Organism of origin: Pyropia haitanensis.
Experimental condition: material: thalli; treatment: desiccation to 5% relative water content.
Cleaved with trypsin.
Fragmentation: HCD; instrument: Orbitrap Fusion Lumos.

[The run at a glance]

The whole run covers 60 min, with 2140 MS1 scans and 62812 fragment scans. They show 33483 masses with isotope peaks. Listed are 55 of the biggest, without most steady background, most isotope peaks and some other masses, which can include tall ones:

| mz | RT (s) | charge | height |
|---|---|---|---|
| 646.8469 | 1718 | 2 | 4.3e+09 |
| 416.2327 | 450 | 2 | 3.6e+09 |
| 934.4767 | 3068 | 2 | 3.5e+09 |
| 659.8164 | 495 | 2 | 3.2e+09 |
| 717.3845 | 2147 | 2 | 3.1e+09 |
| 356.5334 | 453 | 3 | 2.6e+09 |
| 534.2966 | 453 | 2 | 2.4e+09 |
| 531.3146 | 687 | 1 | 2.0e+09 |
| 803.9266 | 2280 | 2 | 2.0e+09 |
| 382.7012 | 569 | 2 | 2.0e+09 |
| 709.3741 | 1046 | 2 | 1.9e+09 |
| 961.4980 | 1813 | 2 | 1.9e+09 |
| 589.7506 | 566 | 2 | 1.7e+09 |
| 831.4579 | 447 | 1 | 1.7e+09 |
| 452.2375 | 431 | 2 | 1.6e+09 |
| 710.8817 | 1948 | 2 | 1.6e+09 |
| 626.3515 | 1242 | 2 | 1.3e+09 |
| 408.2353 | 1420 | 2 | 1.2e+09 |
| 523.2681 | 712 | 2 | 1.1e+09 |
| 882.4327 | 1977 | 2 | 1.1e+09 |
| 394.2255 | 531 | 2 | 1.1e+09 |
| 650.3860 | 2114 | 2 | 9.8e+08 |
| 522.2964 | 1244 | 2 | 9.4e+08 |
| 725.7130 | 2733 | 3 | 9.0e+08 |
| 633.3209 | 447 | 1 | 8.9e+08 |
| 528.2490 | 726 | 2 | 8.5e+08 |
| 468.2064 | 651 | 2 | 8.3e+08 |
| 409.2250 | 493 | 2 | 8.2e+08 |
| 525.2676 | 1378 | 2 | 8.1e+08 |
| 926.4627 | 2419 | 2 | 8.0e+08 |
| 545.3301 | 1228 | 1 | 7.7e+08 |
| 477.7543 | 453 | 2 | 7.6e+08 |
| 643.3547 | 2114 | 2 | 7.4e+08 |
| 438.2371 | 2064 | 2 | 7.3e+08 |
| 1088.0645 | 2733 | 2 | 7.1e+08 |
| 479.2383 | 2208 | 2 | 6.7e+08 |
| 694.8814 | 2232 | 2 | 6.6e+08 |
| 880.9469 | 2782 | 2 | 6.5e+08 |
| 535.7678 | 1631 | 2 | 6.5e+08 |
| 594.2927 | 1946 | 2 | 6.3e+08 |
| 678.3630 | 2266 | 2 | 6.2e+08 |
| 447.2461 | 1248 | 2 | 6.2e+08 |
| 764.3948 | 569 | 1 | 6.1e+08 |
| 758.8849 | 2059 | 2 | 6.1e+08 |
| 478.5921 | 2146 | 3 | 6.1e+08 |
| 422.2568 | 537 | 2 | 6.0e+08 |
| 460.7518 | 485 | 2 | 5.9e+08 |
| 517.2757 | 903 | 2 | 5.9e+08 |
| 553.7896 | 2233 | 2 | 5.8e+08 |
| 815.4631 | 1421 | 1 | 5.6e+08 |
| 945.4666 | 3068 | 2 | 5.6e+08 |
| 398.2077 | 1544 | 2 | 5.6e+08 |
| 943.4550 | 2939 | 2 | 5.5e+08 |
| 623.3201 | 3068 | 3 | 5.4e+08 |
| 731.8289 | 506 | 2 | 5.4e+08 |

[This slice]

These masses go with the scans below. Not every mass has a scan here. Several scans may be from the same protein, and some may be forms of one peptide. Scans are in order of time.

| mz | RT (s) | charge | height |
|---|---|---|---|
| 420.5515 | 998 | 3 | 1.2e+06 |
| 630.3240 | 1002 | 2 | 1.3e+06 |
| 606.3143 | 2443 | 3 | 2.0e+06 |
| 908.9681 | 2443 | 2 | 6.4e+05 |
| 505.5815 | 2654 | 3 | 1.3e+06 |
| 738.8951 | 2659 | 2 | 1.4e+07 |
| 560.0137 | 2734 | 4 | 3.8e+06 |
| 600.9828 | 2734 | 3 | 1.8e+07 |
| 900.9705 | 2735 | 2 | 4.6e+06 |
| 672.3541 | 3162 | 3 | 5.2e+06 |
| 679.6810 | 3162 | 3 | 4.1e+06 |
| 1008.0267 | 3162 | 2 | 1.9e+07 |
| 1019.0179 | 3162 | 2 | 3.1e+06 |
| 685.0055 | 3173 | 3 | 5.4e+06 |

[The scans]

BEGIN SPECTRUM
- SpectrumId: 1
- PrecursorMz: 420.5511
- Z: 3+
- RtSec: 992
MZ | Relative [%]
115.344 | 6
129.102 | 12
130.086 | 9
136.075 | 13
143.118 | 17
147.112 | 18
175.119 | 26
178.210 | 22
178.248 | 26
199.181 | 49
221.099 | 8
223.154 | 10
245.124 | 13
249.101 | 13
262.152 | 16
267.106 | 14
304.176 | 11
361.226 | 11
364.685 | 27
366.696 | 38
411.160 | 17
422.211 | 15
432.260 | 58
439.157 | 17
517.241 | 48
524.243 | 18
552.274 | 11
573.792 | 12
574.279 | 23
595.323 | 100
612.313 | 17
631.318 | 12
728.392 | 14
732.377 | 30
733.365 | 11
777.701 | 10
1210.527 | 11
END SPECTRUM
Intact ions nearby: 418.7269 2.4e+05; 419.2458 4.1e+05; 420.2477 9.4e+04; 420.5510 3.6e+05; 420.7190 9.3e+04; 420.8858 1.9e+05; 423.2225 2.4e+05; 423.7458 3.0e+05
Best candidate: ILGDEHYAVSR
Confidence: 0.99
From: Uncharacterized protein (I4F81_006437, A0ACC3C0N1, Pyropia yezoensis)
Fragment matches:
| m/z | ion |
|---|---|
| 136.08 | Y immonium |
| 175.12 | y1 |
| 199.18 | a2 |
| 245.12 | y2-NH3 |
| 262.15 | y2 |
| 361.23 | y3 |
| 366.70 | y6²⁺ |
| 422.21 | y7-H2O²⁺ |
| 432.26 | y4 |
| 439.16 | internal GDEH |
| 517.24 | y9²⁺ |
| 573.79 | y10²⁺ |
| 595.32 | y5 |
| 732.38 | y6 |

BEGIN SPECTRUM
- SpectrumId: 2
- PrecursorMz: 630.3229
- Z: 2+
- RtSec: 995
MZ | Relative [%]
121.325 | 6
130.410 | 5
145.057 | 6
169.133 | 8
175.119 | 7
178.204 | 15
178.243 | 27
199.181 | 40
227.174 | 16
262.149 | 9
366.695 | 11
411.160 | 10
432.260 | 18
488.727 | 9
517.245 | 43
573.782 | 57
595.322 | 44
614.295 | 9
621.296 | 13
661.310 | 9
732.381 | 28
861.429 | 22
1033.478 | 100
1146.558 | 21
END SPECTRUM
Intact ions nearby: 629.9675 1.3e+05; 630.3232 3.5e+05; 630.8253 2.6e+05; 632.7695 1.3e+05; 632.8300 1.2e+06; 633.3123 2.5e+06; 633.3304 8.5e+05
The same neutral mass as scan 1, in a different charge state and at about the same time. Recurring here: scan 1's y1, y2, y4, y5, y6, y6²⁺, y9²⁺ and y10²⁺.
Best candidate: ILGDEHYAVSR
Confidence: 0.99
From: Uncharacterized protein (I4F81_006437, A0ACC3C0N1, Pyropia yezoensis)
Fragment matches:
| m/z | ion |
|---|---|
| 175.12 | y1 |
| 199.18 | a2 |
| 227.17 | b2 |
| 262.15 | y2 |
| 366.70 | y6²⁺ |
| 432.26 | y4 |
| 488.73 | y8²⁺ |
| 517.25 | y9²⁺ |
| 573.78 | y10²⁺ |
| 595.32 | y5 |
| 732.38 | y6 |
| 861.43 | y7 |
| 1033.48 | y9 |
| 1146.56 | y10 |

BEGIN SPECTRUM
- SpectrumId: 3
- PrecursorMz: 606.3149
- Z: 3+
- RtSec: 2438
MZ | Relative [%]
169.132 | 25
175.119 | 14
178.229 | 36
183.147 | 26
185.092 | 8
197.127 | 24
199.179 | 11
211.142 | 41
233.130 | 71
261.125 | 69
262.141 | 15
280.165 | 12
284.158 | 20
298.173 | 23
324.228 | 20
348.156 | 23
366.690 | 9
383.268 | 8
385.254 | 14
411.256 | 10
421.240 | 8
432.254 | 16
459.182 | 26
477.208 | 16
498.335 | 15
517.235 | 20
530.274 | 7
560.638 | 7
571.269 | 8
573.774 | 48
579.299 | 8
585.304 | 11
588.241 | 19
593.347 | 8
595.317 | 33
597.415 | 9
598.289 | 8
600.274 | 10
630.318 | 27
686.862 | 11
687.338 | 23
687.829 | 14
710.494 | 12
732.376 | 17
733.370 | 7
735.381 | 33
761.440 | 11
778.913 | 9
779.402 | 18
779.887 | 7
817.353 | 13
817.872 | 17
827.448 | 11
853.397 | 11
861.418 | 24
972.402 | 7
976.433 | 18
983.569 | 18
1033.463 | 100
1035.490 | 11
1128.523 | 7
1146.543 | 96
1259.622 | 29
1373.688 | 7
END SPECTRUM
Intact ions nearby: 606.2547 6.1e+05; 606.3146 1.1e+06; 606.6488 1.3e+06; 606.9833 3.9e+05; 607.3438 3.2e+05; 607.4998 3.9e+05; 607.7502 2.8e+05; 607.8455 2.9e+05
Compared with scan 1, this peptide measures about 557.29 Da heavier. The peaks in common include that scan's y1, y4, y5, y6, y6²⁺ and y9²⁺.
Best candidate: M(ox)LSPLILGDEHYAVSR
Confidence: 0.99
From: Uncharacterized protein (I4F81_006437, A0ACC3C0N1, Pyropia yezoensis)
Fragment matches:
| m/z | ion |
|---|---|
| 175.12 | y1 |
| 183.15 | internal PL-CO |
| 185.09 | internal SP |
| 197.13 | b2-CH4SO |
| 211.14 | internal PL |
| 233.13 | a2 |
| 261.13 | b2 |
| 280.17 | internal LSP-H2O |
| 284.16 | b3-CH4SO |
| 298.17 | internal LSP |
| 324.23 | internal PLI |
| 348.16 | b3 |
| 366.69 | y6²⁺ |
| 411.26 | internal LSPL |
| 432.25 | y4 |
| 517.24 | y9²⁺ |
| 573.77 | y10²⁺ |
| 595.32 | y5 |
| 630.32 | y11²⁺ |
| 686.86 | y12²⁺ |
| 732.38 | y6 |
| 735.38 | y13²⁺ |
| 778.91 | y14²⁺ |
| 861.42 | y7 |
| 976.43 | y8 |
| 1033.46 | y9 |
| 1128.52 | y10-H2O |
| 1146.54 | y10 |
| 1259.62 | y11 |

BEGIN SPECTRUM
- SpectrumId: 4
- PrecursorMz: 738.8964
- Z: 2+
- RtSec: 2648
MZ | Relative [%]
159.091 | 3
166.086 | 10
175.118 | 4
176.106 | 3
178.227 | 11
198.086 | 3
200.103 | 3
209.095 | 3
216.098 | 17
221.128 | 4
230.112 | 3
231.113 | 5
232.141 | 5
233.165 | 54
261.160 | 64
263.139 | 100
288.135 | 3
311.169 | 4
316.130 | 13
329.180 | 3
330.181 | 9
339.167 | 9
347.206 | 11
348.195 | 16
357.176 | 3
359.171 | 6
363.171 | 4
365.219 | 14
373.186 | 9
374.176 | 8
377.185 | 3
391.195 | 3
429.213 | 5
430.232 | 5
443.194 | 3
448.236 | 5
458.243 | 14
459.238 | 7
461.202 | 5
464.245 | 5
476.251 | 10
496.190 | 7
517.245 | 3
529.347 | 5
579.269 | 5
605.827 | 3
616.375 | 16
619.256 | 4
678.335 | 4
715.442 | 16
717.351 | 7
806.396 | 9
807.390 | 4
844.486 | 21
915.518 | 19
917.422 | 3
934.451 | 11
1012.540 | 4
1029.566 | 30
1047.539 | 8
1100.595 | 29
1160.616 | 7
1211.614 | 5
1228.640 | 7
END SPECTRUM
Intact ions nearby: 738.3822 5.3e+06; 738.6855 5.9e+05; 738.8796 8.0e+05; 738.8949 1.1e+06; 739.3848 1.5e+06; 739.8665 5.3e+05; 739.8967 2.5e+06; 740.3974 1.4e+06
Best candidate: FTQANAEVSALLGR
Confidence: 0.99
From: Uncharacterized protein (I4F81_006437, A0ACC3C0N1, Pyropia yezoensis)
Fragment matches:
| m/z | ion |
|---|---|
| 175.12 | y1 |
| 221.13 | a2 |
| 231.11 | b2-H2O |
| 232.14 | y2 |
| 359.17 | b3-H2O |
| 377.19 | b3 |
| 529.35 | y5 |
| 605.83 | y12-H2O²⁺ |
| 616.38 | y6 |
| 715.44 | y7 |
| 844.49 | y8 |
| 915.52 | y9 |
| 1012.54 | y10-NH3 |
| 1029.57 | y10 |
| 1100.60 | y11 |
| 1211.61 | y12-NH3 |
| 1228.64 | y12 |
Probable second peptide in the scan: WELLQQVDTSTR (2+), giving b2 316.13, b3 429.21, y4 464.25, y5 579.27, y6 678.34, y7 806.40, y8 934.45, y9 1047.54, y10 1160.62

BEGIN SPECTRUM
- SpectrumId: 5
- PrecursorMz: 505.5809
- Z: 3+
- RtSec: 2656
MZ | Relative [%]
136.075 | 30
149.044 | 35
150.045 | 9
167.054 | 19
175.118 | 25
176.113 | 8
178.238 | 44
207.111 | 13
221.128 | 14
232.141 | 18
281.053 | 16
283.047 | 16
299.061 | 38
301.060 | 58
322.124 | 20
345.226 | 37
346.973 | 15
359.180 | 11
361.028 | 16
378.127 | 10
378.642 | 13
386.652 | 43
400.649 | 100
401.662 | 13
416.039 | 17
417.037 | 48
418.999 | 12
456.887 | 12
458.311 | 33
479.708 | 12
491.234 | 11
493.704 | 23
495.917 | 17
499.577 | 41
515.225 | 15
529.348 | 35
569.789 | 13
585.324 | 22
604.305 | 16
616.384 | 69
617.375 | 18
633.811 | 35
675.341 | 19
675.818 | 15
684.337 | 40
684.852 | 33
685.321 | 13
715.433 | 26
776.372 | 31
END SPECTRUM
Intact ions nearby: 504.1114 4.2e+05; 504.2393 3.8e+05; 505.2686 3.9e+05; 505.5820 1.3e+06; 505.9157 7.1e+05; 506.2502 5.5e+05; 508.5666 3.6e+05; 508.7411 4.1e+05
Against scan 4, this peptide measures about 37.94 Da heavier. Shared peaks include scan 4's y1, y2, y5 and y6.
Best candidate: FTQANAEVSALLGR with a calcium ion in place of two protons (+37.947 Da); the site is not settled
Confidence: 0.90
From: Uncharacterized protein (I4F81_006437, A0ACC3C0N1, Pyropia yezoensis)
Fragment matches:
| m/z | ion |
|---|---|
| 175.12 | y1 |
| 221.13 | a2 |
| 232.14 | y2 |
| 345.23 | y3 |
| 458.31 | y4 |
| 499.58 | precursor-H2O³⁺ |
| 529.35 | y5 |
| 569.79 | y11²⁺ |
| 616.38 | y6 |
| 633.81 | y12²⁺ |
| 675.82 | y13-NH3²⁺ |
| 684.34 | y13²⁺ |

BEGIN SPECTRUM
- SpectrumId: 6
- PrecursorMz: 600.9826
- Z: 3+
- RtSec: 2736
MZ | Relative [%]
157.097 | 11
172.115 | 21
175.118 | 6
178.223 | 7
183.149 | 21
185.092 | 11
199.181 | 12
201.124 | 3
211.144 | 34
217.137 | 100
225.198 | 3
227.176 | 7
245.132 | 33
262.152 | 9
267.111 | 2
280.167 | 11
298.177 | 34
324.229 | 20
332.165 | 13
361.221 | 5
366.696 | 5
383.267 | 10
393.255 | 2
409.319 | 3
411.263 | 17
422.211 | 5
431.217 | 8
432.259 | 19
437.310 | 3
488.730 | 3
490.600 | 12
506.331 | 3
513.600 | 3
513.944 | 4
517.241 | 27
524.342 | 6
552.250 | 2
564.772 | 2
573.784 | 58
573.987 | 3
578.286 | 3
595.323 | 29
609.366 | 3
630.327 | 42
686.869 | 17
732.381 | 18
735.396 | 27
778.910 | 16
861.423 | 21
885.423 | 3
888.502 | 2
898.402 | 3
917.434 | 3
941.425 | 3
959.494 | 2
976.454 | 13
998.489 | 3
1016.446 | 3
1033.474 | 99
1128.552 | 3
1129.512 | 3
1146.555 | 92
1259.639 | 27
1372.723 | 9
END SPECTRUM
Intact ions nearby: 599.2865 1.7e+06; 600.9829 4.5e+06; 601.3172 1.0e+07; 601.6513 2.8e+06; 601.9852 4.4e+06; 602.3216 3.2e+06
Against scan 3, this peptide measures about 16.00 Da lighter. Shared peaks include scan 3's y9²⁺, y10, y10²⁺, y11, y11²⁺, y12²⁺, y13²⁺ and y14²⁺. Moved by the same mass: scan 3's b2 to 245.13, b3 to 332.17.
Best candidate: MLSPLILGDEHYAVSR
Confidence: 0.99
From: Uncharacterized protein (I4F81_006437, A0ACC3C0N1, Pyropia yezoensis)
Fragment matches:
| m/z | ion |
|---|---|
| 157.10 | internal SP-CO |
| 175.12 | y1 |
| 183.15 | internal PL-CO |
| 185.09 | internal SP |
| 199.18 | internal LI-CO |
| 201.12 | internal LS |
| 211.14 | internal PL |
| 217.14 | a2 |
| 227.18 | internal LI |
| 245.13 | b2 |
| 262.15 | y2 |
| 267.11 | internal EH |
| 280.17 | internal LSP-H2O |
| 298.18 | internal LSP |
| 324.23 | internal PLI |
| 332.17 | b3 |
| 361.22 | y3 |
| 366.70 | y6²⁺ |
| 411.26 | internal LSPL |
| 422.21 | y7-H2O²⁺ |
| 431.22 | y7²⁺ |
| 432.26 | y4 |
| 488.73 | y8²⁺ |
| 490.60 | y13³⁺ |
| 517.24 | y9²⁺ |
| 564.77 | y10-H2O²⁺ |
| 573.78 | y10²⁺ |
| 595.32 | y5 |
| 609.37 | internal PLILGD |
| 630.33 | y11²⁺ |
| 686.87 | y12²⁺ |
| 732.38 | y6 |
| 735.40 | y13²⁺ |
| 778.91 | y14²⁺ |
| 861.42 | y7 |
| 976.45 | y8 |
| 1016.45 | y9-NH3 |
| 1033.47 | y9 |
| 1128.55 | y10-H2O |
| 1146.56 | y10 |
| 1259.64 | y11 |
| 1372.72 | y12 |

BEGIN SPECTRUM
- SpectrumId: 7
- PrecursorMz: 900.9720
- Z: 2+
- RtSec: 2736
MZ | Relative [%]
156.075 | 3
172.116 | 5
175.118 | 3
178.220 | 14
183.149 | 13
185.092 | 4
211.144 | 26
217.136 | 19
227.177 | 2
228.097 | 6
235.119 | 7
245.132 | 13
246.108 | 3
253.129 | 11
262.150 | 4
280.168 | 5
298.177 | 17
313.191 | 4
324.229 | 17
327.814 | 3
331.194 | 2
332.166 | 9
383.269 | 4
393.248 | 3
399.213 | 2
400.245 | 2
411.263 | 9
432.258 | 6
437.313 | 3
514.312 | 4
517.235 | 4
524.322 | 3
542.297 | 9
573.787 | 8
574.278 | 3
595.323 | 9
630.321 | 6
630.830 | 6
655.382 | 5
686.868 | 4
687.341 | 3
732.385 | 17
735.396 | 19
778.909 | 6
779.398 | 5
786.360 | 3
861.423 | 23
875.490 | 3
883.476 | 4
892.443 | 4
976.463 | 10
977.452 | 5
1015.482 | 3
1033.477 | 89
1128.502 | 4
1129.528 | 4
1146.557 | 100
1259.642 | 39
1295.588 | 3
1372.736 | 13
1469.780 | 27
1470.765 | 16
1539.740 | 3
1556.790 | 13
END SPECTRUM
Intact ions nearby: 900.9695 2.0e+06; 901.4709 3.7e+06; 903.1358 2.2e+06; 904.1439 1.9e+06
Same neutral mass as scan 6, at another charge and at about the same time. The peaks in common include scan 6's y10, y10²⁺, y11, y11²⁺, y12, y12²⁺, y13²⁺ and y14²⁺.
Best candidate: MLSPLILGDEHYAVSR
Confidence: 0.99
From: Uncharacterized protein (I4F81_006437, A0ACC3C0N1, Pyropia yezoensis)
Fragment matches:
| m/z | ion |
|---|---|
| 175.12 | y1 |
| 183.15 | internal PL-CO |
| 185.09 | internal SP |
| 211.14 | internal PL |
| 217.14 | a2 |
| 227.18 | internal LI |
| 245.13 | b2 |
| 262.15 | y2 |
| 280.17 | internal LSP-H2O |
| 298.18 | internal LSP |
| 324.23 | internal PLI |
| 332.17 | b3 |
| 411.26 | internal LSPL |
| 432.26 | y4 |
| 437.31 | internal PLIL |
| 517.24 | y9²⁺ |
| 542.30 | b5 |
| 573.79 | y10²⁺ |
| 595.32 | y5 |
| 630.32 | y11²⁺ |
| 655.38 | b6 |
| 686.87 | y12²⁺ |
| 732.39 | y6 |
| 735.40 | y13²⁺ |
| 778.91 | y14²⁺ |
| 861.42 | y7 |
| 892.44 | precursor-NH3²⁺ |
| 976.46 | y8 |
| 1033.48 | y9 |
| 1129.53 | y10-NH3 |
| 1146.56 | y10 |
| 1259.64 | y11 |
| 1372.74 | y12 |
| 1469.78 | y13 |
| 1556.79 | y14 |

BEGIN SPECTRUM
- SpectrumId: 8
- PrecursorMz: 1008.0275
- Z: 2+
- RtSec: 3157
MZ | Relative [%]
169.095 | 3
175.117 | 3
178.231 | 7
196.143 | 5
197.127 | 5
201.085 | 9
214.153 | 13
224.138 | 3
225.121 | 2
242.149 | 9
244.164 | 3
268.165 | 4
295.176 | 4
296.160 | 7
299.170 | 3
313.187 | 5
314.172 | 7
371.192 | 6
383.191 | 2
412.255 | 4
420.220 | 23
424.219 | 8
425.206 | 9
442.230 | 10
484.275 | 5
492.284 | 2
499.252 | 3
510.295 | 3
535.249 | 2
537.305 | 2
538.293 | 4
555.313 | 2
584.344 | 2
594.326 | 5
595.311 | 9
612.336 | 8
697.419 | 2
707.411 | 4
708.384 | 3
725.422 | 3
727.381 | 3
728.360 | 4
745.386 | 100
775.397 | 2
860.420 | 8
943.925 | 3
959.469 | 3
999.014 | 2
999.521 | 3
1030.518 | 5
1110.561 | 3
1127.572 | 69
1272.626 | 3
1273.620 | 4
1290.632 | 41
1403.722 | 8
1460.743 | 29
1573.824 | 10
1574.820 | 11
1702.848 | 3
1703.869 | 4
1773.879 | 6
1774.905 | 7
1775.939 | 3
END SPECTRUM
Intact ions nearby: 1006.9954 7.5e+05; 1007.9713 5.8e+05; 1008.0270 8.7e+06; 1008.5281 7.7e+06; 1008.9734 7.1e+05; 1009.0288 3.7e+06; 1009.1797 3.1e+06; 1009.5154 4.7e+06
Best candidate: QIAELGIYPAVDPLDSASR
Confidence: 0.99
From: Uncharacterized protein (I4F81_006437, A0ACC3C0N1, Pyropia yezoensis)
Fragment matches:
| m/z | ion |
|---|---|
| 169.10 | internal PA |
| 175.12 | y1 |
| 201.09 | internal AE |
| 214.15 | a2 |
| 224.14 | b2-H2O |
| 225.12 | b2-NH3 |
| 242.15 | b2 |
| 268.17 | internal PAV |
| 295.18 | b3-H2O |
| 296.16 | b3-NH3 |
| 313.19 | b3 |
| 314.17 | internal IAE |
| 371.19 | internal AELG |
| 383.19 | internal PAVD |
| 420.22 | y4 |
| 424.22 | b4-H2O |
| 425.21 | b4-NH3 |
| 442.23 | b4 |
| 535.25 | y5 |
| 537.31 | b5-H2O |
| 538.29 | b5-NH3 |
| 555.31 | b5 |
| 584.34 | a6 |
| 594.33 | b6-H2O |
| 595.31 | b6-NH3 |
| 612.34 | b6 |
| 707.41 | b7-H2O |
| 708.38 | b7-NH3 |
| 725.42 | b7 |
| 727.38 | y7-H2O |
| 728.36 | y7-NH3 |
| 745.39 | y7 |
| 860.42 | y8 |
| 959.47 | y9 |
| 999.01 | precursor-H2O²⁺ |
| 999.52 | precursor-NH3²⁺ |
| 1030.52 | y10 |
| 1110.56 | y11-NH3 |
| 1127.57 | y11 |
| 1272.63 | y12-H2O |
| 1273.62 | y12-NH3 |
| 1290.63 | y12 |
| 1403.72 | y13 |
| 1460.74 | y14 |
| 1573.82 | y15 |
| 1574.82 | y15 M+1 |
| 1702.85 | y16 |
| 1773.88 | y17 |

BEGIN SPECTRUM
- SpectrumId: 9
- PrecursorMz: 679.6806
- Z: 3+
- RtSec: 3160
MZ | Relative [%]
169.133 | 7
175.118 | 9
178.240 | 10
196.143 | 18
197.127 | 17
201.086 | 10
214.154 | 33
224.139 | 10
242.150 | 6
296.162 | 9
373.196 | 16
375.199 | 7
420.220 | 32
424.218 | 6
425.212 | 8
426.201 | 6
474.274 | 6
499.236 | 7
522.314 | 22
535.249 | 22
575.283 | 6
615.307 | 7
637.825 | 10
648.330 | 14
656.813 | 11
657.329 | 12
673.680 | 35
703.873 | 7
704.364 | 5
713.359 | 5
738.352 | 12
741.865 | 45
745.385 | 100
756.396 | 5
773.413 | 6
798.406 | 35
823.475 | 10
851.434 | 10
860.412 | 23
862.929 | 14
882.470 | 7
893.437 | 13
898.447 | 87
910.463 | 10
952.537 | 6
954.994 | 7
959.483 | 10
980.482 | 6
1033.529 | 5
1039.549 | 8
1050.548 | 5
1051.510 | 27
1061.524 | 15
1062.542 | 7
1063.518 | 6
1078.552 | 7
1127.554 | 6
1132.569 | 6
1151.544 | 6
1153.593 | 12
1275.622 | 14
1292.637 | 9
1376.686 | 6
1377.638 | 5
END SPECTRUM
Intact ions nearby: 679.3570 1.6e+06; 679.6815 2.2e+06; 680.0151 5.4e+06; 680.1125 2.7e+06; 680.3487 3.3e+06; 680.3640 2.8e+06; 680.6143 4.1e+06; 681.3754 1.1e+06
Best candidate: no confident match

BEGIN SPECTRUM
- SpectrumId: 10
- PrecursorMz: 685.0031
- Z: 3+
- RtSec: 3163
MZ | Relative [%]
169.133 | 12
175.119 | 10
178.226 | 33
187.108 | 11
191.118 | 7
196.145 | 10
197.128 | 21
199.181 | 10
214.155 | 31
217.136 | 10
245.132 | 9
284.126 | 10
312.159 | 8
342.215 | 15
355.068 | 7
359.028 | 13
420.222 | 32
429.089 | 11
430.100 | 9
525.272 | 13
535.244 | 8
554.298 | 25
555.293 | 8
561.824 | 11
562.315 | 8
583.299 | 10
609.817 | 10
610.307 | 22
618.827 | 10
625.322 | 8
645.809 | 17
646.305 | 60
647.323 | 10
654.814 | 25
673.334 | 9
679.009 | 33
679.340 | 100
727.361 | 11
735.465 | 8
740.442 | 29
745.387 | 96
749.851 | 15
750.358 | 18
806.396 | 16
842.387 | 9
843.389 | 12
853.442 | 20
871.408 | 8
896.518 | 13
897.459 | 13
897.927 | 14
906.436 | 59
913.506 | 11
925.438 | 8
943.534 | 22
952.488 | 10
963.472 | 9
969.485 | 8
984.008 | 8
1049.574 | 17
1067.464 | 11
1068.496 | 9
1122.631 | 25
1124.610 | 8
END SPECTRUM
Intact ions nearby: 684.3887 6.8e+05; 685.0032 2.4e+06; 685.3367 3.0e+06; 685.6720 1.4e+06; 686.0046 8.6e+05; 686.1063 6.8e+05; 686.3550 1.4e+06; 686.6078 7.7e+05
Best candidate: QIAELGIYPAVDPLDSASR with a calcium ion in place of two protons (+37.947 Da) (unlocalised)
Confidence: 0.30
From: Uncharacterized protein (I4F81_006437, A0ACC3C0N1, Pyropia yezoensis), if the peptide is right
Fragment matches:
| m/z | ion |
|---|---|
| 175.12 | y1 |
| 214.16 | a2 |
| 420.22 | y4 |
| 535.24 | y5 |
| 679.01 | precursor-H2O³⁺ |
| 679.34 | precursor-NH3³⁺ |
| 727.36 | y7-H2O |
| 745.39 | y7 |
| 749.85 | y14²⁺ |
| 750.36 | y14²⁺ M+1 |
| 806.40 | y15²⁺ |
| 897.93 | y17-NH3²⁺ |
| 906.44 | y17²⁺ |

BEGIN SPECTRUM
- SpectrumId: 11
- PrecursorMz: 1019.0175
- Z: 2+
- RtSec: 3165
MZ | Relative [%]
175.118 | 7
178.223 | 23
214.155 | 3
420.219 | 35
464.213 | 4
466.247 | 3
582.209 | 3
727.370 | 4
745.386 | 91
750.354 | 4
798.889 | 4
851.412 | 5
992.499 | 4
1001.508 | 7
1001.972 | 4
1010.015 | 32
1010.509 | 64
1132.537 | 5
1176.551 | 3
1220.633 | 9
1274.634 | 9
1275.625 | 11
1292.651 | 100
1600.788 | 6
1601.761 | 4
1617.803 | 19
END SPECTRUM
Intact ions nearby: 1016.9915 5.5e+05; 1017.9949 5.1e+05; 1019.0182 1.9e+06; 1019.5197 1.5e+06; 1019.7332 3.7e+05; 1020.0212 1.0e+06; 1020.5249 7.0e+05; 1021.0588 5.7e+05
Best candidate: QIAELGIYPAVDPLDSASR with a sodium ion in place of a proton (+21.982 Da) (unlocalised)
Confidence: 0.35
From: Uncharacterized protein (I4F81_006437, A0ACC3C0N1, Pyropia yezoensis), if the peptide is right
Fragment matches:
| m/z | ion |
|---|---|
| 175.12 | y1 |
| 214.16 | a2 |
| 420.22 | y4 |
| 464.21 | b4 |
| 727.37 | y7-H2O |
| 745.39 | y7 |
| 1010.02 | precursor-H2O²⁺ |
| 1010.51 | precursor-NH3²⁺ |
| 1274.63 | b12-H2O |
| 1275.63 | b12-NH3 |
| 1292.65 | b12 |
| 1600.79 | b15-NH3 |
| 1617.80 | b15 |

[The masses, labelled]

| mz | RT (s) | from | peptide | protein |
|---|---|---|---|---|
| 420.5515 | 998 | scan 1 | ILGDEHYAVSR | Uncharacterized protein (A0ACC3C0N1) |
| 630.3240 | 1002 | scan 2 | ILGDEHYAVSR | Uncharacterized protein (A0ACC3C0N1) |
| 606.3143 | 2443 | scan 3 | M(ox)LSPLILGDEHYAVSR | Uncharacterized protein (A0ACC3C0N1) |
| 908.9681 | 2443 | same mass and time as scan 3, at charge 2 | M(ox)LSPLILGDEHYAVSR | Uncharacterized protein (A0ACC3C0N1) |
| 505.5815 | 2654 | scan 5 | FTQANAEVSALLGR with a calcium ion in place of two protons (+37.947 Da) (unlocalised) | Uncharacterized protein (A0ACC3C0N1) |
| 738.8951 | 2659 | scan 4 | FTQANAEVSALLGR | Uncharacterized protein (A0ACC3C0N1) |
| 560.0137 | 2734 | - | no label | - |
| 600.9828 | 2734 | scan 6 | MLSPLILGDEHYAVSR | Uncharacterized protein (A0ACC3C0N1) |
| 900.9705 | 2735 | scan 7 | MLSPLILGDEHYAVSR | Uncharacterized protein (A0ACC3C0N1) |
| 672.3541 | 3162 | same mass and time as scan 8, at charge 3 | QIAELGIYPAVDPLDSASR | Uncharacterized protein (A0ACC3C0N1) |
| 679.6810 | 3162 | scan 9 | no label | - |
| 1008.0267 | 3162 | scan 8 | QIAELGIYPAVDPLDSASR | Uncharacterized protein (A0ACC3C0N1) |
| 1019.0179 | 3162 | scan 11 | QIAELGIYPAVDPLDSASR with a sodium ion in place of a proton (+21.982 Da); the site is not settled (only a guess) | Uncharacterized protein (A0ACC3C0N1), if the peptide is right |
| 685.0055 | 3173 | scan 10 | QIAELGIYPAVDPLDSASR plus a calcium ion in place of two protons (+37.947 Da), site not determined (only a guess) | Uncharacterized protein (A0ACC3C0N1), if the peptide is right |

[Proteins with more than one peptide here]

- Scans 1, 2, 3, 4, 5, 6, 7 and 8: 4 peptides of Uncharacterized protein (I4F81_006437, A0ACC3C0N1, Pyropia yezoensis). These scans cover residues 344-357 and 421-455 of its 564 residues. Scans 10 and 11 may belong here too.